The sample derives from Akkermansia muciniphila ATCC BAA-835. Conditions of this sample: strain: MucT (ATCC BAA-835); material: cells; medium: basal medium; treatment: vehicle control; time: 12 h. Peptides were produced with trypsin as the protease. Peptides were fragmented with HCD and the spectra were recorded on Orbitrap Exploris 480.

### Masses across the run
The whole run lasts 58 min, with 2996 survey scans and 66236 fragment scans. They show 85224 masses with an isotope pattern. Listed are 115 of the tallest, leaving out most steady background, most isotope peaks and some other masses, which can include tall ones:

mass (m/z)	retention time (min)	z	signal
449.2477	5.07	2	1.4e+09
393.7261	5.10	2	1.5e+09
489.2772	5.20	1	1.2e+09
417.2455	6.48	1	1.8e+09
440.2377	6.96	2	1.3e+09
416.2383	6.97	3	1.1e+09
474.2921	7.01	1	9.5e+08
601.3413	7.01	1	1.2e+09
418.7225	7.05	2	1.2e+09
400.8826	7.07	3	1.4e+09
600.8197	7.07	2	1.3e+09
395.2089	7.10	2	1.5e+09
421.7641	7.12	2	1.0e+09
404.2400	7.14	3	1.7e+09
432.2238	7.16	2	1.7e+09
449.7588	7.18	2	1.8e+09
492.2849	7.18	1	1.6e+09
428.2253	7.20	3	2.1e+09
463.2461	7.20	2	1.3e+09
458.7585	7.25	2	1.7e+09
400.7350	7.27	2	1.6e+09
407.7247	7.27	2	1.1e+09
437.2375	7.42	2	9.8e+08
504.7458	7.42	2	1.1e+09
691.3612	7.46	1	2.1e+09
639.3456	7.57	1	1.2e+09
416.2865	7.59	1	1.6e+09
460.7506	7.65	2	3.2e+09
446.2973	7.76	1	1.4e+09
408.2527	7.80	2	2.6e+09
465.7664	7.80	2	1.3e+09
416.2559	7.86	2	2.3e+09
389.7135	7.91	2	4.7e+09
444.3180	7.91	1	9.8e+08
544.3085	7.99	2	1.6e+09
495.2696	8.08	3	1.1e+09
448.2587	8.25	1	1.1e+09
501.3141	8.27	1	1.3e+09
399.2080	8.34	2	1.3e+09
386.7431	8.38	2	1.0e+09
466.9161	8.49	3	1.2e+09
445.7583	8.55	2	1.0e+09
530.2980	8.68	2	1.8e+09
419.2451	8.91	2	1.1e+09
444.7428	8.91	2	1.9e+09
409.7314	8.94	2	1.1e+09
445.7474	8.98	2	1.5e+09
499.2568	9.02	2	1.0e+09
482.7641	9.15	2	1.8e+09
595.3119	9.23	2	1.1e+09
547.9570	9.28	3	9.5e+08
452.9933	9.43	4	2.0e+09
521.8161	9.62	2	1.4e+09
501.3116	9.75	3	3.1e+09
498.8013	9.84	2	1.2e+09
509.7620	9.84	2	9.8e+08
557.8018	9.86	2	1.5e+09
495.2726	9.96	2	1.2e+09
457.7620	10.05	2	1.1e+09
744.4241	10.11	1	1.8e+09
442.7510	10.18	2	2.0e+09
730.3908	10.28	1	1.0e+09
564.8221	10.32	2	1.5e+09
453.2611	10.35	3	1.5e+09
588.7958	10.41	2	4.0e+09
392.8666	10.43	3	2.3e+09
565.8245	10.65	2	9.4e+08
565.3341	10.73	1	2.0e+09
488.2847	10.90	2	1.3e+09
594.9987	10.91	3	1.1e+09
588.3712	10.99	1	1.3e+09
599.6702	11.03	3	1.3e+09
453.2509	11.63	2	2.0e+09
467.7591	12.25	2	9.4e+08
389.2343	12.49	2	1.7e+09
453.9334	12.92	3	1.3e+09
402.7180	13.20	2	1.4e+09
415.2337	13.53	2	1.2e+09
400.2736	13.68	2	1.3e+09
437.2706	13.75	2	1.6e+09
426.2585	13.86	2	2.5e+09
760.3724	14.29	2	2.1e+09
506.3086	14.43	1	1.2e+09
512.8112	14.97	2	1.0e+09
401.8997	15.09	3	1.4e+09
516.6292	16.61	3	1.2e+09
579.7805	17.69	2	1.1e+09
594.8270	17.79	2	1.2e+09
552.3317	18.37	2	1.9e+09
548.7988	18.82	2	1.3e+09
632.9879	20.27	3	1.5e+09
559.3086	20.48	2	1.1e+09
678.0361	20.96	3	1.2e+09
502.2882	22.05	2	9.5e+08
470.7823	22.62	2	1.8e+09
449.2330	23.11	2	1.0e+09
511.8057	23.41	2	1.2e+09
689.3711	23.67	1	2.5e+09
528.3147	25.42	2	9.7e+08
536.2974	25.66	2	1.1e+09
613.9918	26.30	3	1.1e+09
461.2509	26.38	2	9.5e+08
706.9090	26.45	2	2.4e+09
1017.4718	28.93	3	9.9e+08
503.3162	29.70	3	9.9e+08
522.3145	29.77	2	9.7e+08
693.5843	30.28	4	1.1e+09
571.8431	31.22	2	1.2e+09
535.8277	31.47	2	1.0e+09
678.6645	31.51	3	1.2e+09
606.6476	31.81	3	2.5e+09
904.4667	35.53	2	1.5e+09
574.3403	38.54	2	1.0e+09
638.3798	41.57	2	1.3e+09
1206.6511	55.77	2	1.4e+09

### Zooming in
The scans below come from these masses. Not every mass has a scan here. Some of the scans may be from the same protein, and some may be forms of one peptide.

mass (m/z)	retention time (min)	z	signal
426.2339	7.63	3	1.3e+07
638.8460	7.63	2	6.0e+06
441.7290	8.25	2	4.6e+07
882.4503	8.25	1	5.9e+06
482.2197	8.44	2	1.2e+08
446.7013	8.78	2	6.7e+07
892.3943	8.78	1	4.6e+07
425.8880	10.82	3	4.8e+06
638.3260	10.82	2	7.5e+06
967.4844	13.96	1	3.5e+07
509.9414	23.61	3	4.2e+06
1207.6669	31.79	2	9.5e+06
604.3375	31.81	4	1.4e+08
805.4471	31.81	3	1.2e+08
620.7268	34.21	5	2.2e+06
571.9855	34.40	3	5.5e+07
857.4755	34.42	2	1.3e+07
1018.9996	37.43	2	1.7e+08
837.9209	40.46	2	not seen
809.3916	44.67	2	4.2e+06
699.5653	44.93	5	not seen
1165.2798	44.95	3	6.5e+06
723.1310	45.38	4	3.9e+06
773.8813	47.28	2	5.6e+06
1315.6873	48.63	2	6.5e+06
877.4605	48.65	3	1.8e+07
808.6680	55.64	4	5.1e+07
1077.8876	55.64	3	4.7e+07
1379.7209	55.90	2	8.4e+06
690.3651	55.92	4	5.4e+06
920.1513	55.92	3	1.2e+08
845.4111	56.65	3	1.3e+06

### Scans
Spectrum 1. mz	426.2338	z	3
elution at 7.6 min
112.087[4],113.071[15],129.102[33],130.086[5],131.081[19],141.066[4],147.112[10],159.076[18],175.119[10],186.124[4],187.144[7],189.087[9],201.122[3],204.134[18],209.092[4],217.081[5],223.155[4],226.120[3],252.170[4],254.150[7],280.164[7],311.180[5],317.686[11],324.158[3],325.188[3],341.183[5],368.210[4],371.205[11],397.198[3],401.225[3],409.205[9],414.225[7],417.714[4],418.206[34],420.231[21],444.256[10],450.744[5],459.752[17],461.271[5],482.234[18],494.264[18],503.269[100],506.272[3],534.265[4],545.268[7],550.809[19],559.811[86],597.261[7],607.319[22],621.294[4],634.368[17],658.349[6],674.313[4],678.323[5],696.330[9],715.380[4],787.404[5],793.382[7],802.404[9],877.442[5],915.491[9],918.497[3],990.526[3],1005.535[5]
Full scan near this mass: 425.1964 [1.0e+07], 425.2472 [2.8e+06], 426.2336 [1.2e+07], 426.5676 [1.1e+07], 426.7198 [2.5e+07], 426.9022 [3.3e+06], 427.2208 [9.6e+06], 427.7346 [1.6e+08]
Best candidate: GTLSSVRDEKGK
ID confidence: firm, 99%
Fragment ions: y1 at 147.11; y2 at 204.13; y4 at 461.27; y8 at 918.50; y8(2+) at 459.75; y9 at 1005.54; y9(2+) at 503.27; y10(2+) at 559.81; b2 at 159.08; y1-H2O at 129.10; y1-NH3 at 130.09; y2-H2O at 186.12; y6-NH3 at 715.38; y8-H2O(2+) at 450.74; y9-H2O(2+) at 494.26; y10-H2O(2+) at 550.81; b2-H2O at 141.07; b3-H2O at 254.15; b4-H2O at 341.18; a2 at 131.08; precursor-H2O(3+) at 420.23; LS internal at 201.12; VRD internal at 371.21; R-NH3 immonium at 112.09

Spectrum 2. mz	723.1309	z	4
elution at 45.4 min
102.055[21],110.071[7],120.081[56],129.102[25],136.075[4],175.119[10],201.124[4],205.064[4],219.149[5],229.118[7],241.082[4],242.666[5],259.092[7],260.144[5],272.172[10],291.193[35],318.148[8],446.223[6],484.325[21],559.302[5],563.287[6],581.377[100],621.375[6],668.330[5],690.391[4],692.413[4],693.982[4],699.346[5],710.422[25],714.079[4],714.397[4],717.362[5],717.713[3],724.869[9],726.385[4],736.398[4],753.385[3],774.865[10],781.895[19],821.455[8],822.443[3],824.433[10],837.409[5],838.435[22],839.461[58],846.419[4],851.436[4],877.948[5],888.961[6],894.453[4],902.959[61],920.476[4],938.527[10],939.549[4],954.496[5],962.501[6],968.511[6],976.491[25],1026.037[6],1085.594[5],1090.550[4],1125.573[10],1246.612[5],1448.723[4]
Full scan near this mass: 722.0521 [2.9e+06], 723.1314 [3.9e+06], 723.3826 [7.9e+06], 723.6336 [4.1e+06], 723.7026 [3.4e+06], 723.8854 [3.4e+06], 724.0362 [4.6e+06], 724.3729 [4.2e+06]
Best candidate: MKWLYDNRDLIGGLEFVEEPPVLR
ID confidence: firm, 99%
Fragment ions: y1 at 175.12; y4 at 484.33; y4(2+) at 242.67; y5 at 581.38; y5(2+) at 291.19; y6 at 710.42; y7 at 839.46; y8 at 938.53; y9 at 1085.59; b2 at 260.14; b3 at 446.22; b4 at 559.30; b10(2+) at 668.33; b11 at 1448.72; b11(2+) at 724.87; b12(2+) at 753.39; b13(2+) at 781.90; b14(2+) at 838.44; b15(2+) at 902.96; b16(2+) at 976.49; b17(2+) at 1026.04; b18(2+) at 1090.55; y6-H2O at 692.41; y7-H2O at 821.46; y7-NH3 at 822.44; b15-NH3(2+) at 894.45; DL-CO internal at 201.12; DL internal at 229.12; EE-H2O internal at 241.08; EE internal at 259.09; E immonium at 102.06; F immonium at 120.08; Y immonium at 136.08

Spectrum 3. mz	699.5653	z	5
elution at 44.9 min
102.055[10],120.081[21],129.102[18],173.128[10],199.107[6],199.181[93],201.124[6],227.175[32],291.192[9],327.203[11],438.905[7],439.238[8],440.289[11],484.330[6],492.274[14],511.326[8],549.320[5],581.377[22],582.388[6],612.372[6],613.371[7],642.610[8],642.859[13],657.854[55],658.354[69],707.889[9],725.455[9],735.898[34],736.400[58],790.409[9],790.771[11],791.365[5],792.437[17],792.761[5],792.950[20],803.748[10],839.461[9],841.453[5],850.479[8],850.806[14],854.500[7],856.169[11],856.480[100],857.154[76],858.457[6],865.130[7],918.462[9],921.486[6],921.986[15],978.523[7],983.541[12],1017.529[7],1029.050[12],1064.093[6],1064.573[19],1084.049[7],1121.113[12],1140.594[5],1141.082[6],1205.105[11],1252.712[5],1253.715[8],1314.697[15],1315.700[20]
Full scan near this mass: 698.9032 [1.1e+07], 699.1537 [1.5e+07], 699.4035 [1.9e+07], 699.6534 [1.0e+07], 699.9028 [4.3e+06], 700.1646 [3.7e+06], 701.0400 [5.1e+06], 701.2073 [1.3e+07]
Relative to scan 2, the neutral mass is about 604.30 Da heavier. Shared peaks include scan 2's y4, y5, y5(2+) and y7. Shifted by that mass, divided by the ion's charge: scan 2's b13(2+) to 1084.05 (b18(2+) here), b14(2+) to 1140.59 (b19(2+) here), b15(2+) to 1205.11 (b20(2+) here).
Best candidate: YVADRMKWLYDNRDLIGGLEFVEEPPVLR
ID confidence: good, 90%
Fragment ions: y4 at 484.33; y5 at 581.38; y5(2+) at 291.19; y7 at 839.46; y22(2+) at 1315.70; b18(2+) at 1084.05; b19(2+) at 1140.59; b20(2+) at 1205.11; b20(3+) at 803.75; y8-NH3 at 921.49; E immonium at 102.06; F immonium at 120.08

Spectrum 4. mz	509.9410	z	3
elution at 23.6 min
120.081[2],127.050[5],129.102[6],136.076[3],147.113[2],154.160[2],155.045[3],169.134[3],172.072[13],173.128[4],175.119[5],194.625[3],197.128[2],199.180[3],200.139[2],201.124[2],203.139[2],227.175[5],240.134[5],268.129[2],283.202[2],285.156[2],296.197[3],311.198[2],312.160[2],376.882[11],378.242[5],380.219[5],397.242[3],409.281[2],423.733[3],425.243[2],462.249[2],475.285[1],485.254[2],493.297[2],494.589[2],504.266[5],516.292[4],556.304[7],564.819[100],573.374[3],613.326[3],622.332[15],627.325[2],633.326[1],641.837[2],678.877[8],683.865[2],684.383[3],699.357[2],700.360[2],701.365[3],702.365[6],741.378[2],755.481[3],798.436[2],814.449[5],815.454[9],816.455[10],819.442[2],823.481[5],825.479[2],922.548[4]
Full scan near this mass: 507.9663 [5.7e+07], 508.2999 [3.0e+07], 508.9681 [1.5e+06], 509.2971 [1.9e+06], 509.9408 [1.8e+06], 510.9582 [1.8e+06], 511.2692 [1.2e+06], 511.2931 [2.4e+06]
Best candidate: GNLDPGKLRDCIAR
ID confidence: firm, 99%
Fragment ions: y1 at 175.12; y4 at 462.25; y7(2+) at 423.73; y9(2+) at 516.29; y10(2+) at 564.82; y11(2+) at 622.33; y12(2+) at 678.88; b2 at 172.07; b3 at 285.16; b12(2+) at 641.84; y10-NH3(2+) at 556.30; y11-H2O(2+) at 613.33; b2-NH3 at 155.05; b3-NH3 at 268.13; precursor-NH3(3+) at 504.27

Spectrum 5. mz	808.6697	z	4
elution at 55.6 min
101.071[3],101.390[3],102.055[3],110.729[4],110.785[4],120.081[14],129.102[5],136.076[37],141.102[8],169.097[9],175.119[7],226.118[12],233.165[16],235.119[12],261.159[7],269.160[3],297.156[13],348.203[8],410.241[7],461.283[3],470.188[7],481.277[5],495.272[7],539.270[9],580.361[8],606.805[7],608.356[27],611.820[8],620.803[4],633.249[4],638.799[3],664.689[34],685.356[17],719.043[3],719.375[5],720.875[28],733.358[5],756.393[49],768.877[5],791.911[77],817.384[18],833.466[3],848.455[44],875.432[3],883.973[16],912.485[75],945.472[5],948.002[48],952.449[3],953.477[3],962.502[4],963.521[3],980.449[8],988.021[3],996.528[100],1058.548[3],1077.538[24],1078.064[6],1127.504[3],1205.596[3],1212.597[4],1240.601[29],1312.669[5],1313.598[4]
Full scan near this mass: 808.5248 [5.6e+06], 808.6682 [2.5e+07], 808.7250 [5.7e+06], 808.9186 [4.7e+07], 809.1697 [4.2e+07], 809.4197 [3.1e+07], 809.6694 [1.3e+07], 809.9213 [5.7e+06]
Best candidate: FLPHIPQEDYPAGALAAAFFIASGVRGMER
ID confidence: firm, 99%
Fragment ions: y1 at 175.12; y11(2+) at 611.82; y12(2+) at 685.36; y13(2+) at 720.88; y14(2+) at 756.39; y15(2+) at 791.91; y16(2+) at 848.46; y17(2+) at 883.97; y18(2+) at 912.49; y19(2+) at 948.00; y20(2+) at 996.53; y20(3+) at 664.69; y21(2+) at 1078.06; y21(3+) at 719.04; y25(3+) at 875.43; b2 at 261.16; b4 at 495.27; b5 at 608.36; b7 at 833.47; b8 at 962.50; b9 at 1077.54; b9(2+) at 539.27; b10 at 1240.60; b10(2+) at 620.80; b13(2+) at 733.36; b14(2+) at 768.88; y10-NH3 at 1058.55; y20-NH3(2+) at 988.02; a2 at 233.17; a5 at 580.36; a10 at 1212.60; PA-CO internal at 141.10; PA internal at 169.10; PQ internal at 226.12; PH internal at 235.12; PAGA internal at 297.16; LPH internal at 348.20; PAGAL internal at 410.24; PQED internal at 470.19; PAGALA internal at 481.28; PQEDY internal at 633.25; Q immonium at 101.07; E immonium at 102.06; F immonium at 120.08; Y immonium at 136.08; y21(3+) isotope at 719.38

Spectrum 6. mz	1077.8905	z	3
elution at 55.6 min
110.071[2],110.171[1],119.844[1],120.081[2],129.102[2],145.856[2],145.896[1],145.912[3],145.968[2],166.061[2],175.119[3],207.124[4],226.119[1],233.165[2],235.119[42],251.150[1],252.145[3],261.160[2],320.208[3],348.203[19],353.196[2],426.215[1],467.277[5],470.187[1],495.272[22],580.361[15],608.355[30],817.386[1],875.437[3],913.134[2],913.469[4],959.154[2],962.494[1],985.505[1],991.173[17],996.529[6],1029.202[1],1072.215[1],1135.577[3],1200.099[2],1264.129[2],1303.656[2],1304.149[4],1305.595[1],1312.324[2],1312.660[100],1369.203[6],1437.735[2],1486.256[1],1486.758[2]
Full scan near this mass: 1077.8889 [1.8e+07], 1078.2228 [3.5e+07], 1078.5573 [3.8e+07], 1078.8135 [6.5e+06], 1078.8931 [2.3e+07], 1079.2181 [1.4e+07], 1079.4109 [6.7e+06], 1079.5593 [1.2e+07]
The same neutral mass as scan 5, in a different charge state and at about the same time. Shared peaks include scan 5's b2, b4, b5, b8, y1 and y20(2+).
Best candidate: FLPHIPQEDYPAGALAAAFFIASGVRGMER
ID confidence: good, 90%
Fragment ions: y1 at 175.12; y20(2+) at 996.53; y23(2+) at 1200.10; y24(2+) at 1264.13; y25(2+) at 1312.66; y26(2+) at 1369.20; y27(2+) at 1437.74; y28(2+) at 1486.26; y28(3+) at 991.17; b2 at 261.16; b4 at 495.27; b5 at 608.36; b8 at 962.49; b21(2+) at 1135.58; y25-H2O(2+) at 1303.66; y25-NH3(2+) at 1304.15; a2 at 233.17; a4 at 467.28; a5 at 580.36; precursor-NH3(3+) at 1072.22; PH-CO internal at 207.12; PQ internal at 226.12; PH internal at 235.12; HI internal at 251.15; LPH internal at 348.20; PQED internal at 470.19; H immonium at 110.07; F immonium at 120.08; y28(2+) isotope at 1486.76

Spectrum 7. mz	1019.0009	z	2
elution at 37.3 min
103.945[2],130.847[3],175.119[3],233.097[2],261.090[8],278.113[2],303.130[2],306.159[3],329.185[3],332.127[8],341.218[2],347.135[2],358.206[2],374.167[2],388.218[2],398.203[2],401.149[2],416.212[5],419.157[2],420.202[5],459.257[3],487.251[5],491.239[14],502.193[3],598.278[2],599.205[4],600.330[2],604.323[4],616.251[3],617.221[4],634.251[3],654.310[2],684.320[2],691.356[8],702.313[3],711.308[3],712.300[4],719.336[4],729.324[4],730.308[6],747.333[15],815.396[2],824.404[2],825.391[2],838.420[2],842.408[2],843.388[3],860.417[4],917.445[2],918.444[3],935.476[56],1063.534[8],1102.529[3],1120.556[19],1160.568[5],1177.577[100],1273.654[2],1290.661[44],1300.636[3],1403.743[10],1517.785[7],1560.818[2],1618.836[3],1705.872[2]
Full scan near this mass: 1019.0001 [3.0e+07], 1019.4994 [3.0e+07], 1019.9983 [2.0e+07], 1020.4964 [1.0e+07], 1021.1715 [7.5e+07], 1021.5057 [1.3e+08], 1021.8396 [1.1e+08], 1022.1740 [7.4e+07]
Best candidate: MEASTNLIGGQPFSIANMR
ID confidence: firm, 99%
Fragment ions: y1 at 175.12; y2 at 306.16; y3 at 420.20; y4 at 491.24; y5 at 604.32; y6 at 691.36; y7 at 838.42; y8 at 935.48; y9 at 1063.53; y10 at 1120.56; y11 at 1177.58; y12 at 1290.66; y13 at 1403.74; y14 at 1517.79; y15 at 1618.84; y16 at 1705.87; b2 at 261.09; b3 at 332.13; b4 at 419.16; b6 at 634.25; b7 at 747.33; b8 at 860.42; b9 at 917.45; b11 at 1102.53; y8-NH3 at 918.44; b4-H2O at 401.15; b5-H2O at 502.19; b6-NH3 at 617.22; b7-H2O at 729.32; b7-NH3 at 730.31; b8-H2O at 842.41; b8-NH3 at 843.39; a2 at 233.10; a7 at 719.34; STN internal at 303.13; TNL internal at 329.19; NLI internal at 341.22; ASTN internal at 374.17; STNL internal at 416.21

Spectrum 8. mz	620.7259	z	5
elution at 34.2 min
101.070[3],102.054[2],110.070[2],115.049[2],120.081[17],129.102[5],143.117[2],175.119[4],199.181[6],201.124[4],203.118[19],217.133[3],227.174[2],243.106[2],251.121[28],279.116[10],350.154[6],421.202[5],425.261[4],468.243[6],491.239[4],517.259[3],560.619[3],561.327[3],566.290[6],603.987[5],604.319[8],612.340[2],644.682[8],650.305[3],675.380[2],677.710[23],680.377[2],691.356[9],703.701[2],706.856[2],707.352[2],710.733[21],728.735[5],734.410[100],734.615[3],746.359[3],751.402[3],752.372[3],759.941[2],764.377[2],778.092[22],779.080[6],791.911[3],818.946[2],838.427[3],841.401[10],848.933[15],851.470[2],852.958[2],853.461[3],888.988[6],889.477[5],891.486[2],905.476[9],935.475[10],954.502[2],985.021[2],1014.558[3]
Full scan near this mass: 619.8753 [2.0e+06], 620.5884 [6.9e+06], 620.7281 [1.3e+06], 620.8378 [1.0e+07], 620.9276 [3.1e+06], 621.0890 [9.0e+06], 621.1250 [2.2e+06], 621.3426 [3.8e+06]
Against scan 7, this peptide measures about 1062.61 Da heavier. The peaks in common include scan 7's y1, y4, y5, y6, y7 and y8.
Best candidate: HGAGKIPFVRMEASTNLIGGQPFSIANMR
ID confidence: good, 90%
Fragment ions: y1 at 175.12; y4 at 491.24; y5 at 604.32; y6 at 691.36; y7 at 838.43; y8 at 935.48; y8(2+) at 468.24; b15(2+) at 791.91; b16(2+) at 848.93; b16(3+) at 566.29; b17(2+) at 905.48; b17(3+) at 603.99; Q immonium at 101.07; E immonium at 102.05; H immonium at 110.07; F immonium at 120.08

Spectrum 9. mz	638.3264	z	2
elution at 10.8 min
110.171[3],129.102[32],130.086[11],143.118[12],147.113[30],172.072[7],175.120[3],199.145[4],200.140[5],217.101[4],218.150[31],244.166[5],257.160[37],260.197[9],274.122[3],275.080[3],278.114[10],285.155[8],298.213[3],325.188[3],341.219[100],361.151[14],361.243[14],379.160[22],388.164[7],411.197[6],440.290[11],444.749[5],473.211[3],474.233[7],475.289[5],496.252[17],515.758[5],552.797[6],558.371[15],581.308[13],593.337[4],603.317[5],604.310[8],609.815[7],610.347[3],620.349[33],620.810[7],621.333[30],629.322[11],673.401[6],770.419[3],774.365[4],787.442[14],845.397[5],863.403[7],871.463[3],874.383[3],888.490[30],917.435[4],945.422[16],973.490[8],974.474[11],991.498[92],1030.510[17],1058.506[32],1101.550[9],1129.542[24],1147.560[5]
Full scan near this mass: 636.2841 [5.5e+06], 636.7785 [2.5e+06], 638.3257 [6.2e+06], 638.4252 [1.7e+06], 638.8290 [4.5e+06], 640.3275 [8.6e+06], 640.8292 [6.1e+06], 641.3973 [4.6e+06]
Best candidate: GGGICTNDRAIAK
ID confidence: firm, 99%
Fragment ions: y1 at 147.11; y2 at 218.15; y5 at 558.37; y6 at 673.40; y7 at 787.44; y8 at 888.49; y8(2+) at 444.75; y9 at 991.50; y9(2+) at 496.25; y10(2+) at 552.80; y11(2+) at 581.31; y12(2+) at 609.82; b3 at 172.07; b4 at 285.16; b5 at 388.16; b9 at 874.38; b10 at 945.42; b10(2+) at 473.21; b11 at 1058.51; b12 at 1129.54; y1-H2O at 129.10; y1-NH3 at 130.09; y2-H2O at 200.14; y7-NH3 at 770.42; y8-NH3 at 871.46; y9-H2O at 973.49; y9-NH3 at 974.47; a4 at 257.16; a11 at 1030.51; a12 at 1101.55; precursor-H2O(2+) at 629.32; IC internal at 217.10; GIC internal at 274.12

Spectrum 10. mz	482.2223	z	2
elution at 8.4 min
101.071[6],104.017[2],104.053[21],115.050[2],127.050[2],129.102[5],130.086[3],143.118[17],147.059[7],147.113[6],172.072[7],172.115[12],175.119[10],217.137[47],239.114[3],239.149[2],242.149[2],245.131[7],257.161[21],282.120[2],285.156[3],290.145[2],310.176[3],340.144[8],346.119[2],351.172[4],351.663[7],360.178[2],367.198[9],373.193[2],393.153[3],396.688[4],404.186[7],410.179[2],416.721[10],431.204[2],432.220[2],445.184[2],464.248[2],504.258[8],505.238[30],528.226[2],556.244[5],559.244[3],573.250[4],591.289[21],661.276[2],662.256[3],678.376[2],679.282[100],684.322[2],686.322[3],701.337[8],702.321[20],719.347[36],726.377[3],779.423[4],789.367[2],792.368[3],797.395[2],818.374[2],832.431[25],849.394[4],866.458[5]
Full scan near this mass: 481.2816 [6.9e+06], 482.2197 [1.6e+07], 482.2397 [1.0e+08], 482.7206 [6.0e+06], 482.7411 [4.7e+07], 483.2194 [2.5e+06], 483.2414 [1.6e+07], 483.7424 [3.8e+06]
Relative to scan 9, this peptide measures about 312.21 Da lighter. Shared peaks include that scan's b3 and b4. Moved by the same mass, divided by the ion's charge: that scan's y9 to 679.28 (y5 here), y9(2+) to 340.14 (y5(2+) here), y10(2+) to 396.69 (y6(2+) here).
Best candidate: GGGIC[+71.0371]TNDR
ID confidence: good, 90%
Fragment ions: y1 at 175.12; y2 at 290.15; y3 at 404.19; y4 at 505.24; y5 at 679.28; y5(2+) at 340.14; y6 at 792.37; y6(2+) at 396.69; y7 at 849.39; b2 at 115.05; b3 at 172.07; b4 at 285.16; y5-H2O at 661.28; y5-NH3 at 662.26; a4 at 257.16

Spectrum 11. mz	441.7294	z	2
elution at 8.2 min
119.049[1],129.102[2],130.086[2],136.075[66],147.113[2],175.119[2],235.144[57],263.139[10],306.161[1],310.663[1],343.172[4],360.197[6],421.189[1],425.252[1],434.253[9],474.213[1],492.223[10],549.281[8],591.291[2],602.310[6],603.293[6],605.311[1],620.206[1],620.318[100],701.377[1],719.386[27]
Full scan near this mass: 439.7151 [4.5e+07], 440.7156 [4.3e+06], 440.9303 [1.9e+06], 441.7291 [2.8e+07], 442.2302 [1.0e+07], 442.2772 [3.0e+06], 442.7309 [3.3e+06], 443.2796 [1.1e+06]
Best candidate: YVADRMK
ID confidence: firm, 99%
Fragment ions: y1 at 147.11; y3 at 434.25; y4 at 549.28; y5 at 620.32; y5(2+) at 310.66; y6 at 719.39; y6(2+) at 360.20; b2 at 263.14; y1-H2O at 129.10; y1-NH3 at 130.09; y5-H2O at 602.31; y5-NH3 at 603.29; y6-H2O at 701.38; a2 at 235.14; ADR internal at 343.17; ADRM internal at 474.21; Y immonium at 136.08

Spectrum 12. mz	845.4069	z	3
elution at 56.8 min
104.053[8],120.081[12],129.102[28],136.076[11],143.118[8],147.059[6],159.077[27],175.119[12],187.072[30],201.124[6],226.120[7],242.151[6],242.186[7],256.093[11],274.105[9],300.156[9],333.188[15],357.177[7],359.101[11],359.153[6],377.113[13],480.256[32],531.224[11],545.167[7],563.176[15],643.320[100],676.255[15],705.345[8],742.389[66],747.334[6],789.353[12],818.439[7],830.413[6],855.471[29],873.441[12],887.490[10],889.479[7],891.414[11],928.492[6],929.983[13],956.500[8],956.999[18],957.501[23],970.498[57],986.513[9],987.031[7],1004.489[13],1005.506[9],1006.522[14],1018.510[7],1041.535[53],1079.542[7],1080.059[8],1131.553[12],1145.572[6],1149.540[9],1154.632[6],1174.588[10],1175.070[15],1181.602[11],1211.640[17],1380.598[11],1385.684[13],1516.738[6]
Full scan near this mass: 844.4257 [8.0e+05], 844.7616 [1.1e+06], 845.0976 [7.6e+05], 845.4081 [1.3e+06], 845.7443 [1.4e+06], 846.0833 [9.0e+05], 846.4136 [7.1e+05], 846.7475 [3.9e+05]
Best candidate: DASCADILKTMC[+71.0371]GLADLVYFSAR
ID confidence: good, 90%
Fragment ions: y1 at 175.12; y3 at 333.19; y4 at 480.26; y5 at 643.32; y6 at 742.39; y7 at 855.47; y8 at 970.50; y9 at 1041.54; y10 at 1154.63; y11 at 1211.64; y12 at 1385.68; y13 at 1516.74; y15(2+) at 873.44; y16(2+) at 929.98; y17(2+) at 986.51; y19(2+) at 1079.54; y21(2+) at 1174.59; b2 at 187.07; b3 at 274.11; b4 at 377.11; b6 at 563.18; b7 at 676.26; b8 at 789.35; b11 at 1149.54; b13 at 1380.60; b14(2+) at 747.33; b3-H2O at 256.09; b4-H2O at 359.10; b6-H2O at 545.17; a2 at 159.08; GLA internal at 242.15; LK internal at 242.19; ADI internal at 300.16; GLAD internal at 357.18; M immonium at 104.05; F immonium at 120.08; Y immonium at 136.08

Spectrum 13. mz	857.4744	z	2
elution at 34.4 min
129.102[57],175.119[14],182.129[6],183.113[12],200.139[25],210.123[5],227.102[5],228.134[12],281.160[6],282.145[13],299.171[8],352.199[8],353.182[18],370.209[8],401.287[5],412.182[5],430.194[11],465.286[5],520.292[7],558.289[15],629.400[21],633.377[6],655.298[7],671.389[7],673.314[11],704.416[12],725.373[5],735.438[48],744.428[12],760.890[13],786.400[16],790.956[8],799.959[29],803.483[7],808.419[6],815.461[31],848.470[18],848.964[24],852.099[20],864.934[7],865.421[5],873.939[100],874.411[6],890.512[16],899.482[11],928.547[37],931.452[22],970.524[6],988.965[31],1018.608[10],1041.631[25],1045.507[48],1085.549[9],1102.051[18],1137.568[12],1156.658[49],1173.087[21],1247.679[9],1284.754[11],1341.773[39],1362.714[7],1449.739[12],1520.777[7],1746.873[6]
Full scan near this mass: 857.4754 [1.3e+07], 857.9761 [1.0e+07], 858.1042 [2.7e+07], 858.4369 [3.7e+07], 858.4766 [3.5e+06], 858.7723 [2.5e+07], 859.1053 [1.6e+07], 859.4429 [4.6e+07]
Best candidate: DEKGKDILADVELLR
ID confidence: firm, 99%
Fragment ions: y1 at 175.12; y3 at 401.29; y5 at 629.40; y6 at 744.43; y7 at 815.46; y8 at 928.55; y9 at 1041.63; y10 at 1156.66; y11 at 1284.75; y12 at 1341.77; y12(2+) at 671.39; y13(2+) at 735.44; y14(2+) at 799.96; b4 at 430.19; b5 at 558.29; b6 at 673.31; b7 at 786.40; b8 at 899.48; b9 at 970.52; b10 at 1085.55; y14-H2O(2+) at 790.96; b4-H2O at 412.18; precursor-H2O(2+) at 848.47; precursor-NH3(2+) at 848.96
Likely co-fragmented peptide: QVAAILDDPEASDNDKSVALTMLR [z=3] - b2 at 228.13; b3 at 299.17; b4 at 370.21; y4 at 520.29; y5 at 633.38; y6 at 704.42; y7 at 803.48; y8 at 890.51; y9 at 1018.61; y11 at 1247.68; y12 at 1362.71; y13 at 1449.74; y14 at 1520.78; y16 at 1746.87

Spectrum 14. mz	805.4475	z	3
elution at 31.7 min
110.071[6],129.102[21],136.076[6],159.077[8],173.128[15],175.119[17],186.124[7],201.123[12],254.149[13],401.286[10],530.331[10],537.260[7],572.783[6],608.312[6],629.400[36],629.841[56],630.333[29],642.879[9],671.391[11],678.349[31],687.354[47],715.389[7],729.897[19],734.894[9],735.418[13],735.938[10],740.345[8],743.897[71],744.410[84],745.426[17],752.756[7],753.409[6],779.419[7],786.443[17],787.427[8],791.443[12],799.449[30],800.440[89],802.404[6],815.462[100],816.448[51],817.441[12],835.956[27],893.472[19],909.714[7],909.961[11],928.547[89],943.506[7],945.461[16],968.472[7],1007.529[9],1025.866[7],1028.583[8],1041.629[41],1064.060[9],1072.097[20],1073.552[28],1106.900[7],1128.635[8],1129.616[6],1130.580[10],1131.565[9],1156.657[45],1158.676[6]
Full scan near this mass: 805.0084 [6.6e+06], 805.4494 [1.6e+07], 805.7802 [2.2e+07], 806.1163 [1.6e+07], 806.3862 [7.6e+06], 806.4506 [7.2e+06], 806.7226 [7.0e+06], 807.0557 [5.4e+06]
Against scan 13, the neutral mass is about 700.39 Da heavier. Shared peaks include scan 13's y1, y3, y5, y7, y8, y9, y10 and y12(2+). Moved by the same mass: that scan's b4 to 1130.58 (b11 here).
Best candidate: GTLSSVRDEKGKDILADVELLR
ID confidence: firm, 99%
Fragment ions: y1 at 175.12; y3 at 401.29; y4 at 530.33; y5 at 629.40; y7 at 815.46; y8 at 928.55; y9 at 1041.63; y10 at 1156.66; y11(2+) at 642.88; y12(2+) at 671.39; y18(2+) at 1028.58; y19(2+) at 1072.10; y20(2+) at 1128.64; y20(3+) at 752.76; y21(3+) at 786.44; b2 at 159.08; b9 at 945.46; b10 at 1073.55; b11 at 1130.58; b12(2+) at 629.84; b13(2+) at 687.35; b14(2+) at 743.90; b15(2+) at 800.44; b16(2+) at 835.96; b17(2+) at 893.47; b19(2+) at 1007.53; b20(2+) at 1064.06; b3-H2O at 254.15; b13-H2O(2+) at 678.35; b14-H2O(2+) at 734.89; precursor-H2O(3+) at 799.45; LS-CO internal at 173.13; KG internal at 186.12; LS internal at 201.12

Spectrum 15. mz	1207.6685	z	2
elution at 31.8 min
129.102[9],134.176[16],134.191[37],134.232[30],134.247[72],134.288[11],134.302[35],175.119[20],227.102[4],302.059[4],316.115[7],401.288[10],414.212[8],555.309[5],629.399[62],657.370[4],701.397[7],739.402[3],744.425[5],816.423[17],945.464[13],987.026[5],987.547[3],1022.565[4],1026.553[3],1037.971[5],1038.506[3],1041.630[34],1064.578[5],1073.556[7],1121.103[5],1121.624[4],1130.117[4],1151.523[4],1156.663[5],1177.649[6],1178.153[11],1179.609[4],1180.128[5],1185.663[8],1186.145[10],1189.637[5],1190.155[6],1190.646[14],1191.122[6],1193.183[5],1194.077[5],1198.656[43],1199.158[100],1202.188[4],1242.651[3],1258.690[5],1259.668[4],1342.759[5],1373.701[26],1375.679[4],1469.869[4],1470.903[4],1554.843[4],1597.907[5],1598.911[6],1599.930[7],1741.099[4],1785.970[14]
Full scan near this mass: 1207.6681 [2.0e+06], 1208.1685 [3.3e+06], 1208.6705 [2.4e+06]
Same neutral mass as scan 14, at another charge and at about the same time. Shared peaks include that scan's b9, b10, y1, y3, y5, y9 and y10.
Best candidate: GTLSSVRDEKGKDILADVELLR
ID confidence: good, 90%
Fragment ions: y1 at 175.12; y3 at 401.29; y5 at 629.40; y6 at 744.43; y9 at 1041.63; y10 at 1156.66; y13 at 1469.87; y14 at 1598.91; b7 at 701.40; b8 at 816.42; b9 at 945.46; b10 at 1073.56; b13 at 1373.70; precursor-H2O(2+) at 1198.66; precursor-NH3(2+) at 1199.16

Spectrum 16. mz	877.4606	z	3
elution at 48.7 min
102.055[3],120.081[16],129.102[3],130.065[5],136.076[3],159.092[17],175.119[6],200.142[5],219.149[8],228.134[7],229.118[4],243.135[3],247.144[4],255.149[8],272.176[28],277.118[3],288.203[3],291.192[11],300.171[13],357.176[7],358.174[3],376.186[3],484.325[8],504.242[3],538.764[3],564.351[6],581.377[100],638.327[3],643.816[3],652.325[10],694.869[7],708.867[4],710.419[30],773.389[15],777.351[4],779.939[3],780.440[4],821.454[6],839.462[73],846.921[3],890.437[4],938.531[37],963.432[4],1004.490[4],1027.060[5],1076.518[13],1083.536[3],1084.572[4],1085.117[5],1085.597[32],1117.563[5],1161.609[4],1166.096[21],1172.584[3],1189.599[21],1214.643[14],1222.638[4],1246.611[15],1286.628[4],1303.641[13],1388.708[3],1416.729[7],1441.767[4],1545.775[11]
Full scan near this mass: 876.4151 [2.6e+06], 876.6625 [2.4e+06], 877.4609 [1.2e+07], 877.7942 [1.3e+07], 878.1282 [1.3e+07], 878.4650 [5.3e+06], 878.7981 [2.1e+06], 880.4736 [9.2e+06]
Compared with scan 2, this peptide measures about 259.13 Da lighter. Shared peaks include that scan's y1, y4, y5, y5(2+), y6, y7, y8 and y9. Moved by the same mass, divided by the ion's charge: scan 2's b4 to 300.17 (b2 here), b10(2+) to 538.76 (b8(2+) here), b11 to 1189.60 (b9 here), b13(2+) to 652.33 (b11(2+) here), b14(2+) to 708.87 (b12(2+) here).
Best candidate: WLYDNRDLIGGLEFVEEPPVLR
ID confidence: firm, 99%
Fragment ions: y1 at 175.12; y2 at 288.20; y4 at 484.33; y5 at 581.38; y5(2+) at 291.19; y6 at 710.42; y7 at 839.46; y8 at 938.53; y9 at 1085.60; y10 at 1214.64; y13 at 1441.77; y18(2+) at 1027.06; y19(2+) at 1084.57; y20(2+) at 1166.10; y21(2+) at 1222.64; b2 at 300.17; b7 at 963.43; b8 at 1076.52; b8(2+) at 538.76; b9 at 1189.60; b10 at 1246.61; b11 at 1303.64; b11(2+) at 652.33; b12 at 1416.73; b12(2+) at 708.87; b13 at 1545.78; b13(2+) at 773.39; b14(2+) at 846.92; y5-NH3 at 564.35; y7-H2O at 821.45; b9-NH3 at 1172.58; b11-NH3 at 1286.63; b11-NH3(2+) at 643.82; a2 at 272.18; a9 at 1161.61; FV-CO internal at 219.15; IGG internal at 228.13; DL internal at 229.12; LE internal at 243.14; FV internal at 247.14; EF internal at 277.12; GGLE internal at 357.18; EFV-H2O internal at 358.17; EFV internal at 376.19; E immonium at 102.06; F immonium at 120.08; Y immonium at 136.08; W immonium at 159.09

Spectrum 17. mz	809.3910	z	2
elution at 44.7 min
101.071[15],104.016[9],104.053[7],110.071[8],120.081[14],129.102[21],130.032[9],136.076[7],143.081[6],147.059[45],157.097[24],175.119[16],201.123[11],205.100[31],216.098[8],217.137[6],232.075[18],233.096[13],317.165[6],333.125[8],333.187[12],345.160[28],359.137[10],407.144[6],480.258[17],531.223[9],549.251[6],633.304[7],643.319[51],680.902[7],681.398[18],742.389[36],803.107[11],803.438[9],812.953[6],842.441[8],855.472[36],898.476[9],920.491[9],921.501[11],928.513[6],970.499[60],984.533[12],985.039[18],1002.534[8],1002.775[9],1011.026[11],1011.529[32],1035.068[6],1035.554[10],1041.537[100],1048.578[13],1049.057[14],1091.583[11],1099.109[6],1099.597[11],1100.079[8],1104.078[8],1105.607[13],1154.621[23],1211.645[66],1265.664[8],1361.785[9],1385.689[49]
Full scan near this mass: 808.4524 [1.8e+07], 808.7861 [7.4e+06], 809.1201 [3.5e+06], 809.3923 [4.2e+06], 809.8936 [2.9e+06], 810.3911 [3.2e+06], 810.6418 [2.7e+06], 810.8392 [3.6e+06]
Against scan 12, the neutral mass is about 916.43 Da lighter. Recurring here: scan 12's y5, y6, y7, y8, y9, y10, y11 and y12.
Best candidate: TMC[+71.0371]GLADLVYFSAR
ID confidence: good, 90%
Fragment ions: y1 at 175.12; y3 at 333.19; y4 at 480.26; y5 at 643.32; y6 at 742.39; y7 at 855.47; y8 at 970.50; y9 at 1041.54; y10 at 1154.62; y11 at 1211.65; y12 at 1385.69; b2 at 233.10; b3 at 407.14; a2 at 205.10; C[+71.0371]G internal at 232.08; C[+71.0371]GL internal at 345.16; M immonium at 104.05; F immonium at 120.08; Y immonium at 136.08

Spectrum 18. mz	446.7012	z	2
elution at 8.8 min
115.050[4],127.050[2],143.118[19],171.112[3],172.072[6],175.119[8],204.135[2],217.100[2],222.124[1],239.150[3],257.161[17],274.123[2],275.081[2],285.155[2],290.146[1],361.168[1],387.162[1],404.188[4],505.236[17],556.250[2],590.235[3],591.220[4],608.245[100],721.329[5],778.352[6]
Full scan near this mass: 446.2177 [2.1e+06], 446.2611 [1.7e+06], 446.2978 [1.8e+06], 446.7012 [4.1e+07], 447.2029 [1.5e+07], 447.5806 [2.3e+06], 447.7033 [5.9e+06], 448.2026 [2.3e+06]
Compared with scan 10, this peptide measures about 71.04 Da lighter. Shared peaks include that scan's b2, b3, b4, y1, y2, y3 and y4. Moved by the same mass, divided by the ion's charge: scan 10's y5 to 608.25, y6 to 721.33, y6(2+) to 361.17, y7 to 778.35.
Best candidate: GGGICTNDR
ID confidence: firm, 99%
Fragment ions: y1 at 175.12; y2 at 290.15; y3 at 404.19; y4 at 505.24; y5 at 608.25; y6 at 721.33; y6(2+) at 361.17; y7 at 778.35; b2 at 115.05; b3 at 172.07; b4 at 285.16; y3-NH3 at 387.16; y5-H2O at 590.24; y5-NH3 at 591.22; a4 at 257.16; GI-CO internal at 143.12; GI internal at 171.11; IC internal at 217.10; GIC internal at 274.12

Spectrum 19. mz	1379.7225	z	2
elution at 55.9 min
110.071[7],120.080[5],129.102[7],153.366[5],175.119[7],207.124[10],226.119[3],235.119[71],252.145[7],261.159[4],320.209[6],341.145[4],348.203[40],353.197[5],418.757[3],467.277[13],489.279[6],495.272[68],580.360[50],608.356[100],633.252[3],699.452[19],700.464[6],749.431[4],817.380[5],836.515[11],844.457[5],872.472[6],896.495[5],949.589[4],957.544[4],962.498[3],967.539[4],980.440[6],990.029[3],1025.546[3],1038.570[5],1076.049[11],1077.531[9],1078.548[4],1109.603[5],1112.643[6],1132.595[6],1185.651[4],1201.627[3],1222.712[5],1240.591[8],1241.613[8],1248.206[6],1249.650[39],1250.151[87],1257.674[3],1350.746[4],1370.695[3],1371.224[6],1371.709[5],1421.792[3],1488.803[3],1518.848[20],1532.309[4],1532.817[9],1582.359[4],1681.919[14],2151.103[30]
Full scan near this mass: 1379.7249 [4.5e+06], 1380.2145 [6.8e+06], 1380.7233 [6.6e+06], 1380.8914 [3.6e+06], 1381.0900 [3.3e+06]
Compared with scan 6, the neutral mass is about 473.22 Da lighter. Shared peaks include that scan's b2, b4, b5, b8 and y1. Moved by the same mass, divided by the ion's charge: that scan's y25(2+) to 1076.05 (y21(2+) here), y26(2+) to 1132.60 (y22(2+) here), y28(2+) to 1249.65 (y24(2+) here).
Best candidate: FLPHIPQEDYPAGALAAAFFIASGVR
ID confidence: firm, 99%
Fragment ions: y1 at 175.12; y5 at 489.28; y7 at 749.43; y8 at 896.50; y9 at 967.54; y10 at 1038.57; y11 at 1109.60; y12 at 1222.71; y14 at 1350.75; y15 at 1421.79; y16 at 1518.85; y17 at 1681.92; y21 at 2151.10; y21(2+) at 1076.05; y22(2+) at 1132.60; y24(2+) at 1249.65; b2 at 261.16; b4 at 495.27; b5 at 608.36; b8 at 962.50; b9 at 1077.53; b10 at 1240.59; a4 at 467.28; a5 at 580.36; precursor-H2O(2+) at 1370.70; precursor-NH3(2+) at 1371.22; PH-CO internal at 207.12; PQ internal at 226.12; PH internal at 235.12; LPH internal at 348.20; PQEDY internal at 633.25; H immonium at 110.07; F immonium at 120.08; y24(2+) isotope at 1250.15

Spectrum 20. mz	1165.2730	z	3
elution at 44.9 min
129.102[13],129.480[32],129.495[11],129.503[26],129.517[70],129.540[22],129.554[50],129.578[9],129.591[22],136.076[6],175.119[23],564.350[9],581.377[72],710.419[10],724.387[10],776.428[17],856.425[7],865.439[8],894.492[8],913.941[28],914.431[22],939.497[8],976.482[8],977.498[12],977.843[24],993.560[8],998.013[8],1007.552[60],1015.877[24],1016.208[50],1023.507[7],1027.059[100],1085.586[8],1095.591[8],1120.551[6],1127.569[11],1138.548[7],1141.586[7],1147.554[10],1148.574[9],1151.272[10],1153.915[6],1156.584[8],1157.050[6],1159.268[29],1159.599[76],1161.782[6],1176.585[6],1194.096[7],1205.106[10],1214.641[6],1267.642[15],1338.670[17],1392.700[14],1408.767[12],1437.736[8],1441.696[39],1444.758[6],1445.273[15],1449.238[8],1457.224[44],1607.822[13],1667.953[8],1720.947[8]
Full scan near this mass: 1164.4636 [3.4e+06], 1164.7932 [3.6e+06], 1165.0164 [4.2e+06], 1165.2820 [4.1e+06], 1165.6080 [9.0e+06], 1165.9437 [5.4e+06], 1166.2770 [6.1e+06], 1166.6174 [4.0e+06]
Against scan 2, this peptide measures about 604.30 Da heavier. The peaks in common include scan 2's y1, y5, y6 and y9. Moved by the same mass, divided by the ion's charge: scan 2's b15(2+) to 1205.11 (b20(2+) here), b18(2+) to 1392.70 (b23(2+) here).
Best candidate: YVADRMKWLYDNRDLIGGLEFVEEPPVLR
ID confidence: good, 90%
Fragment ions: y1 at 175.12; y5 at 581.38; y6 at 710.42; y9 at 1085.59; y10 at 1214.64; y15 at 1667.95; y18(2+) at 1027.06; y24(2+) at 1445.27; b11 at 1441.70; b13(2+) at 856.43; b14(2+) at 913.94; b20(2+) at 1205.11; b23(2+) at 1392.70; b24(2+) at 1457.22; y5-NH3 at 564.35; y27-NH3(2+) at 1607.82; precursor-H2O(3+) at 1159.27; precursor-NH3(3+) at 1159.60; Y immonium at 136.08

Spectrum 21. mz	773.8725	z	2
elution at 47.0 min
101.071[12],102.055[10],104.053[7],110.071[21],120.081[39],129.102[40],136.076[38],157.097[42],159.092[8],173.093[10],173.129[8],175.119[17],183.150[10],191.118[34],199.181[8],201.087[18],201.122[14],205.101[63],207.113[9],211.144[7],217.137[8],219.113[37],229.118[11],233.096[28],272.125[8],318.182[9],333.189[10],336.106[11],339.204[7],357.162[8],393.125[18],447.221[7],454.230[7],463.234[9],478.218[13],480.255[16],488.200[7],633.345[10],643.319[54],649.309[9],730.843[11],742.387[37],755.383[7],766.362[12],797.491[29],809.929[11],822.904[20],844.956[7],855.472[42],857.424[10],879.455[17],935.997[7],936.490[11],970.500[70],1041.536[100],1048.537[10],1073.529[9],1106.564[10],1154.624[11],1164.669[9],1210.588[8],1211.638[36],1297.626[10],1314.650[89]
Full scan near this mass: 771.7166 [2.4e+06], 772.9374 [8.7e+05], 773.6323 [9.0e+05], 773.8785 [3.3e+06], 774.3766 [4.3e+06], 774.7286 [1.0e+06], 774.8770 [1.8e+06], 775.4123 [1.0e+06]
Compared with scan 17, this peptide measures about 71.04 Da lighter. Recurring here: that scan's y4, y5, y6, y7, y8, y9, y10 and y11. Shifted by that mass: that scan's b3 to 336.11, y12 to 1314.65.
Best candidate: TMCGLADLVYFSAR
ID confidence: firm, 99%
Fragment ions: y1 at 175.12; y3 at 333.19; y4 at 480.26; y5 at 643.32; y6 at 742.39; y7 at 855.47; y8 at 970.50; y9 at 1041.54; y10 at 1154.62; y11 at 1211.64; y12 at 1314.65; b2 at 233.10; b3 at 336.11; b4 at 393.13; y4-NH3 at 463.23; y12-NH3 at 1297.63; y12-NH3(2+) at 649.31; b5-H2O at 488.20; a2 at 205.10; DL-CO internal at 201.12; DL internal at 229.12; M immonium at 104.05; F immonium at 120.08; Y immonium at 136.08
Likely co-fragmented peptide: AFVEAEAYDGPALIIAYSHCISHGINMAK [z=4] - b2 at 219.11; b3 at 318.18; b4 at 447.22; y8 at 857.42; y10 at 1073.53; y11 at 1210.59

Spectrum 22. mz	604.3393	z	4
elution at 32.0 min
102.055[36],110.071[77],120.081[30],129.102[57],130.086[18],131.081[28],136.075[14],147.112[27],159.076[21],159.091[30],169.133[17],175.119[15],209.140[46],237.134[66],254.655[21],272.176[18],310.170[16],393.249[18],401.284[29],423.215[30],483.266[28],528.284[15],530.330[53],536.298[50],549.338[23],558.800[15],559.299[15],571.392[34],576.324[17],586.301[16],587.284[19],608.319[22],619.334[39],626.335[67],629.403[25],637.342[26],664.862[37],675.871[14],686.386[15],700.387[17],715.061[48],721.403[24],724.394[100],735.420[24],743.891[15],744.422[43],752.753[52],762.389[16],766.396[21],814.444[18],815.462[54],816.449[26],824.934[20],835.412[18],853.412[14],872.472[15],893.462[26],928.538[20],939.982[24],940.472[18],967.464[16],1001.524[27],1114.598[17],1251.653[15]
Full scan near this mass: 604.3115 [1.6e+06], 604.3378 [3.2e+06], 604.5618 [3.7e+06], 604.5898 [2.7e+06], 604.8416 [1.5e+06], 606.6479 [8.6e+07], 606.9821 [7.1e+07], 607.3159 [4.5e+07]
Same neutral mass as scan 15, in a different charge state and at about the same time. Shared peaks include that scan's y1, y3, y5 and y6.
Best candidate: GTLSSVRDEKGKDILADVELLR
ID confidence: good, 90%
Fragment ions: y1 at 175.12; y3 at 401.28; y4 at 530.33; y5 at 629.40; y6 at 744.42; y7 at 815.46; y8 at 928.54; y19(3+) at 715.06; y20(3+) at 752.75; b2 at 159.08; b14(2+) at 743.89; b17(2+) at 893.46; b10-H2O(2+) at 528.28; a2 at 131.08; E immonium at 102.06
Likely co-fragmented peptide: HVWLTESNPVHIEHWGVFVK [z=4] - y1 at 147.11; b2 at 237.13; y3 at 393.25; b3 at 423.22; b4 at 536.30; y5 at 549.34; b5 at 637.34; y6 at 735.42; b7 at 853.41; y7 at 872.47; b8 at 967.46; y9 at 1114.60; y10 at 1251.65

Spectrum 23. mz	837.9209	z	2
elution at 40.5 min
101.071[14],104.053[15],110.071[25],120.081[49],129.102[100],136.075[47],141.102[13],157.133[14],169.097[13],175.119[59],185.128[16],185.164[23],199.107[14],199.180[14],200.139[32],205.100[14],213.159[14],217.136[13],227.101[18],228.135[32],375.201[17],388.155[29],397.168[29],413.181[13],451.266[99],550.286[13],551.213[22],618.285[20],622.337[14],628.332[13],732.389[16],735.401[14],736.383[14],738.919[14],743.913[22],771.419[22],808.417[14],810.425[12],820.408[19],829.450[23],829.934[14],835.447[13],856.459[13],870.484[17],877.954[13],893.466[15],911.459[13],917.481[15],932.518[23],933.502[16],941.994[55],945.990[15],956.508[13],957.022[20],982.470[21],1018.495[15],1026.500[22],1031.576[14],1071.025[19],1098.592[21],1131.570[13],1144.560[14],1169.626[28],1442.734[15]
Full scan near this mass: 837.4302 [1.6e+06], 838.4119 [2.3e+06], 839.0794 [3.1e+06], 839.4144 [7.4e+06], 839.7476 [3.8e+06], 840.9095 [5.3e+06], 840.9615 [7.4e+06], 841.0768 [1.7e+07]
Relative to scan 21, the neutral mass is about 128.10 Da heavier. Moved by the same mass: scan 21's y5 to 771.42 (y6 here), y6 to 870.48 (y7 here), y8 to 1098.59 (y9 here), y9 to 1169.63 (y10 here), y12 to 1442.73 (y13 here).
Best candidate: TMCGLADLVYFSARK
ID confidence: good, 90%
Fragment ions: y6 at 771.42; y7 at 870.48; y9 at 1098.59; y10 at 1169.63; y13 at 1442.73; y1-H2O at 129.10; a2 at 205.10; M immonium at 104.05; F immonium at 120.08; Y immonium at 136.08

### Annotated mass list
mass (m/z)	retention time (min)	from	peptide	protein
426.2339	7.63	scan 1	GTLSSVRDEKGK	Tryptophanase (B2UP35)
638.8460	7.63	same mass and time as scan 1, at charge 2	GTLSSVRDEKGK	Tryptophanase (B2UP35)
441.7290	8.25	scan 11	YVADRMK	Tryptophanase (B2UP35)
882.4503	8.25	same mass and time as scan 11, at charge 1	YVADRMK	Tryptophanase (B2UP35)
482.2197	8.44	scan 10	GGGIC[+71.0371]TNDR	Tryptophanase (B2UP35)
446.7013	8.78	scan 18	GGGICTNDR	Tryptophanase (B2UP35)
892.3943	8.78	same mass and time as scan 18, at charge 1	GGGICTNDR	Tryptophanase (B2UP35)
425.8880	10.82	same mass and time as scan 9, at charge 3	GGGICTNDRAIAK	Tryptophanase (B2UP35)
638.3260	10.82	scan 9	GGGICTNDRAIAK	Tryptophanase (B2UP35)
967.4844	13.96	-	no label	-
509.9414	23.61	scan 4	GNLDPGKLRDCIAR	Tryptophanase (B2UP35)
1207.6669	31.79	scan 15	GTLSSVRDEKGKDILADVELLR	Tryptophanase (B2UP35)
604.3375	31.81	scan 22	GTLSSVRDEKGKDILADVELLR	Tryptophanase (B2UP35)
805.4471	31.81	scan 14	GTLSSVRDEKGKDILADVELLR	Tryptophanase (B2UP35)
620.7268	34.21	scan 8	HGAGKIPFVRMEASTNLIGGQPFSIANMR	Tryptophanase (B2UP35)
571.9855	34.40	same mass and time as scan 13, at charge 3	DEKGKDILADVELLR	Tryptophanase (B2UP35)
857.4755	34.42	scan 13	DEKGKDILADVELLR	Tryptophanase (B2UP35)
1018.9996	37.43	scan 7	MEASTNLIGGQPFSIANMR	Tryptophanase (B2UP35)
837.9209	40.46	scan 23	TMCGLADLVYFSARK	Tryptophanase (B2UP35)
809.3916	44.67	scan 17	TMC[+71.0371]GLADLVYFSAR	Tryptophanase (B2UP35)
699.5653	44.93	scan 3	YVADRMKWLYDNRDLIGGLEFVEEPPVLR	Tryptophanase (B2UP35)
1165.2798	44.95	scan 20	YVADRMKWLYDNRDLIGGLEFVEEPPVLR	Tryptophanase (B2UP35)
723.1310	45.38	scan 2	MKWLYDNRDLIGGLEFVEEPPVLR	Tryptophanase (B2UP35)
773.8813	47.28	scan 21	TMCGLADLVYFSAR	Tryptophanase (B2UP35)
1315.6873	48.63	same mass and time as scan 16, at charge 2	WLYDNRDLIGGLEFVEEPPVLR	Tryptophanase (B2UP35)
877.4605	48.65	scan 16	WLYDNRDLIGGLEFVEEPPVLR	Tryptophanase (B2UP35)
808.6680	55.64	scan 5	FLPHIPQEDYPAGALAAAFFIASGVRGMER	Tryptophanase (B2UP35)
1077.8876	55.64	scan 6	FLPHIPQEDYPAGALAAAFFIASGVRGMER	Tryptophanase (B2UP35)
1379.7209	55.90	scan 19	FLPHIPQEDYPAGALAAAFFIASGVR	Tryptophanase (B2UP35)
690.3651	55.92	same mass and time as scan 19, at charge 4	FLPHIPQEDYPAGALAAAFFIASGVR	Tryptophanase (B2UP35)
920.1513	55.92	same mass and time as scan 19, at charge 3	FLPHIPQEDYPAGALAAAFFIASGVR	Tryptophanase (B2UP35)
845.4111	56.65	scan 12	DASCADILKTMC[+71.0371]GLADLVYFSAR	Tryptophanase (B2UP35)

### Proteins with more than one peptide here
- Scans 1, 2, 3, 4, 5, 6, 7, 8, 9, 10, 11, 12, 13, 14, 15, 16, 17, 18, 19, 20, 21, 22 and 23: 17 peptides of Tryptophanase (Amuc_1995, B2UP35). These scans cover residues 170-212, 248-271, 277-289, 365-416 and 431-459 of its 487 residues.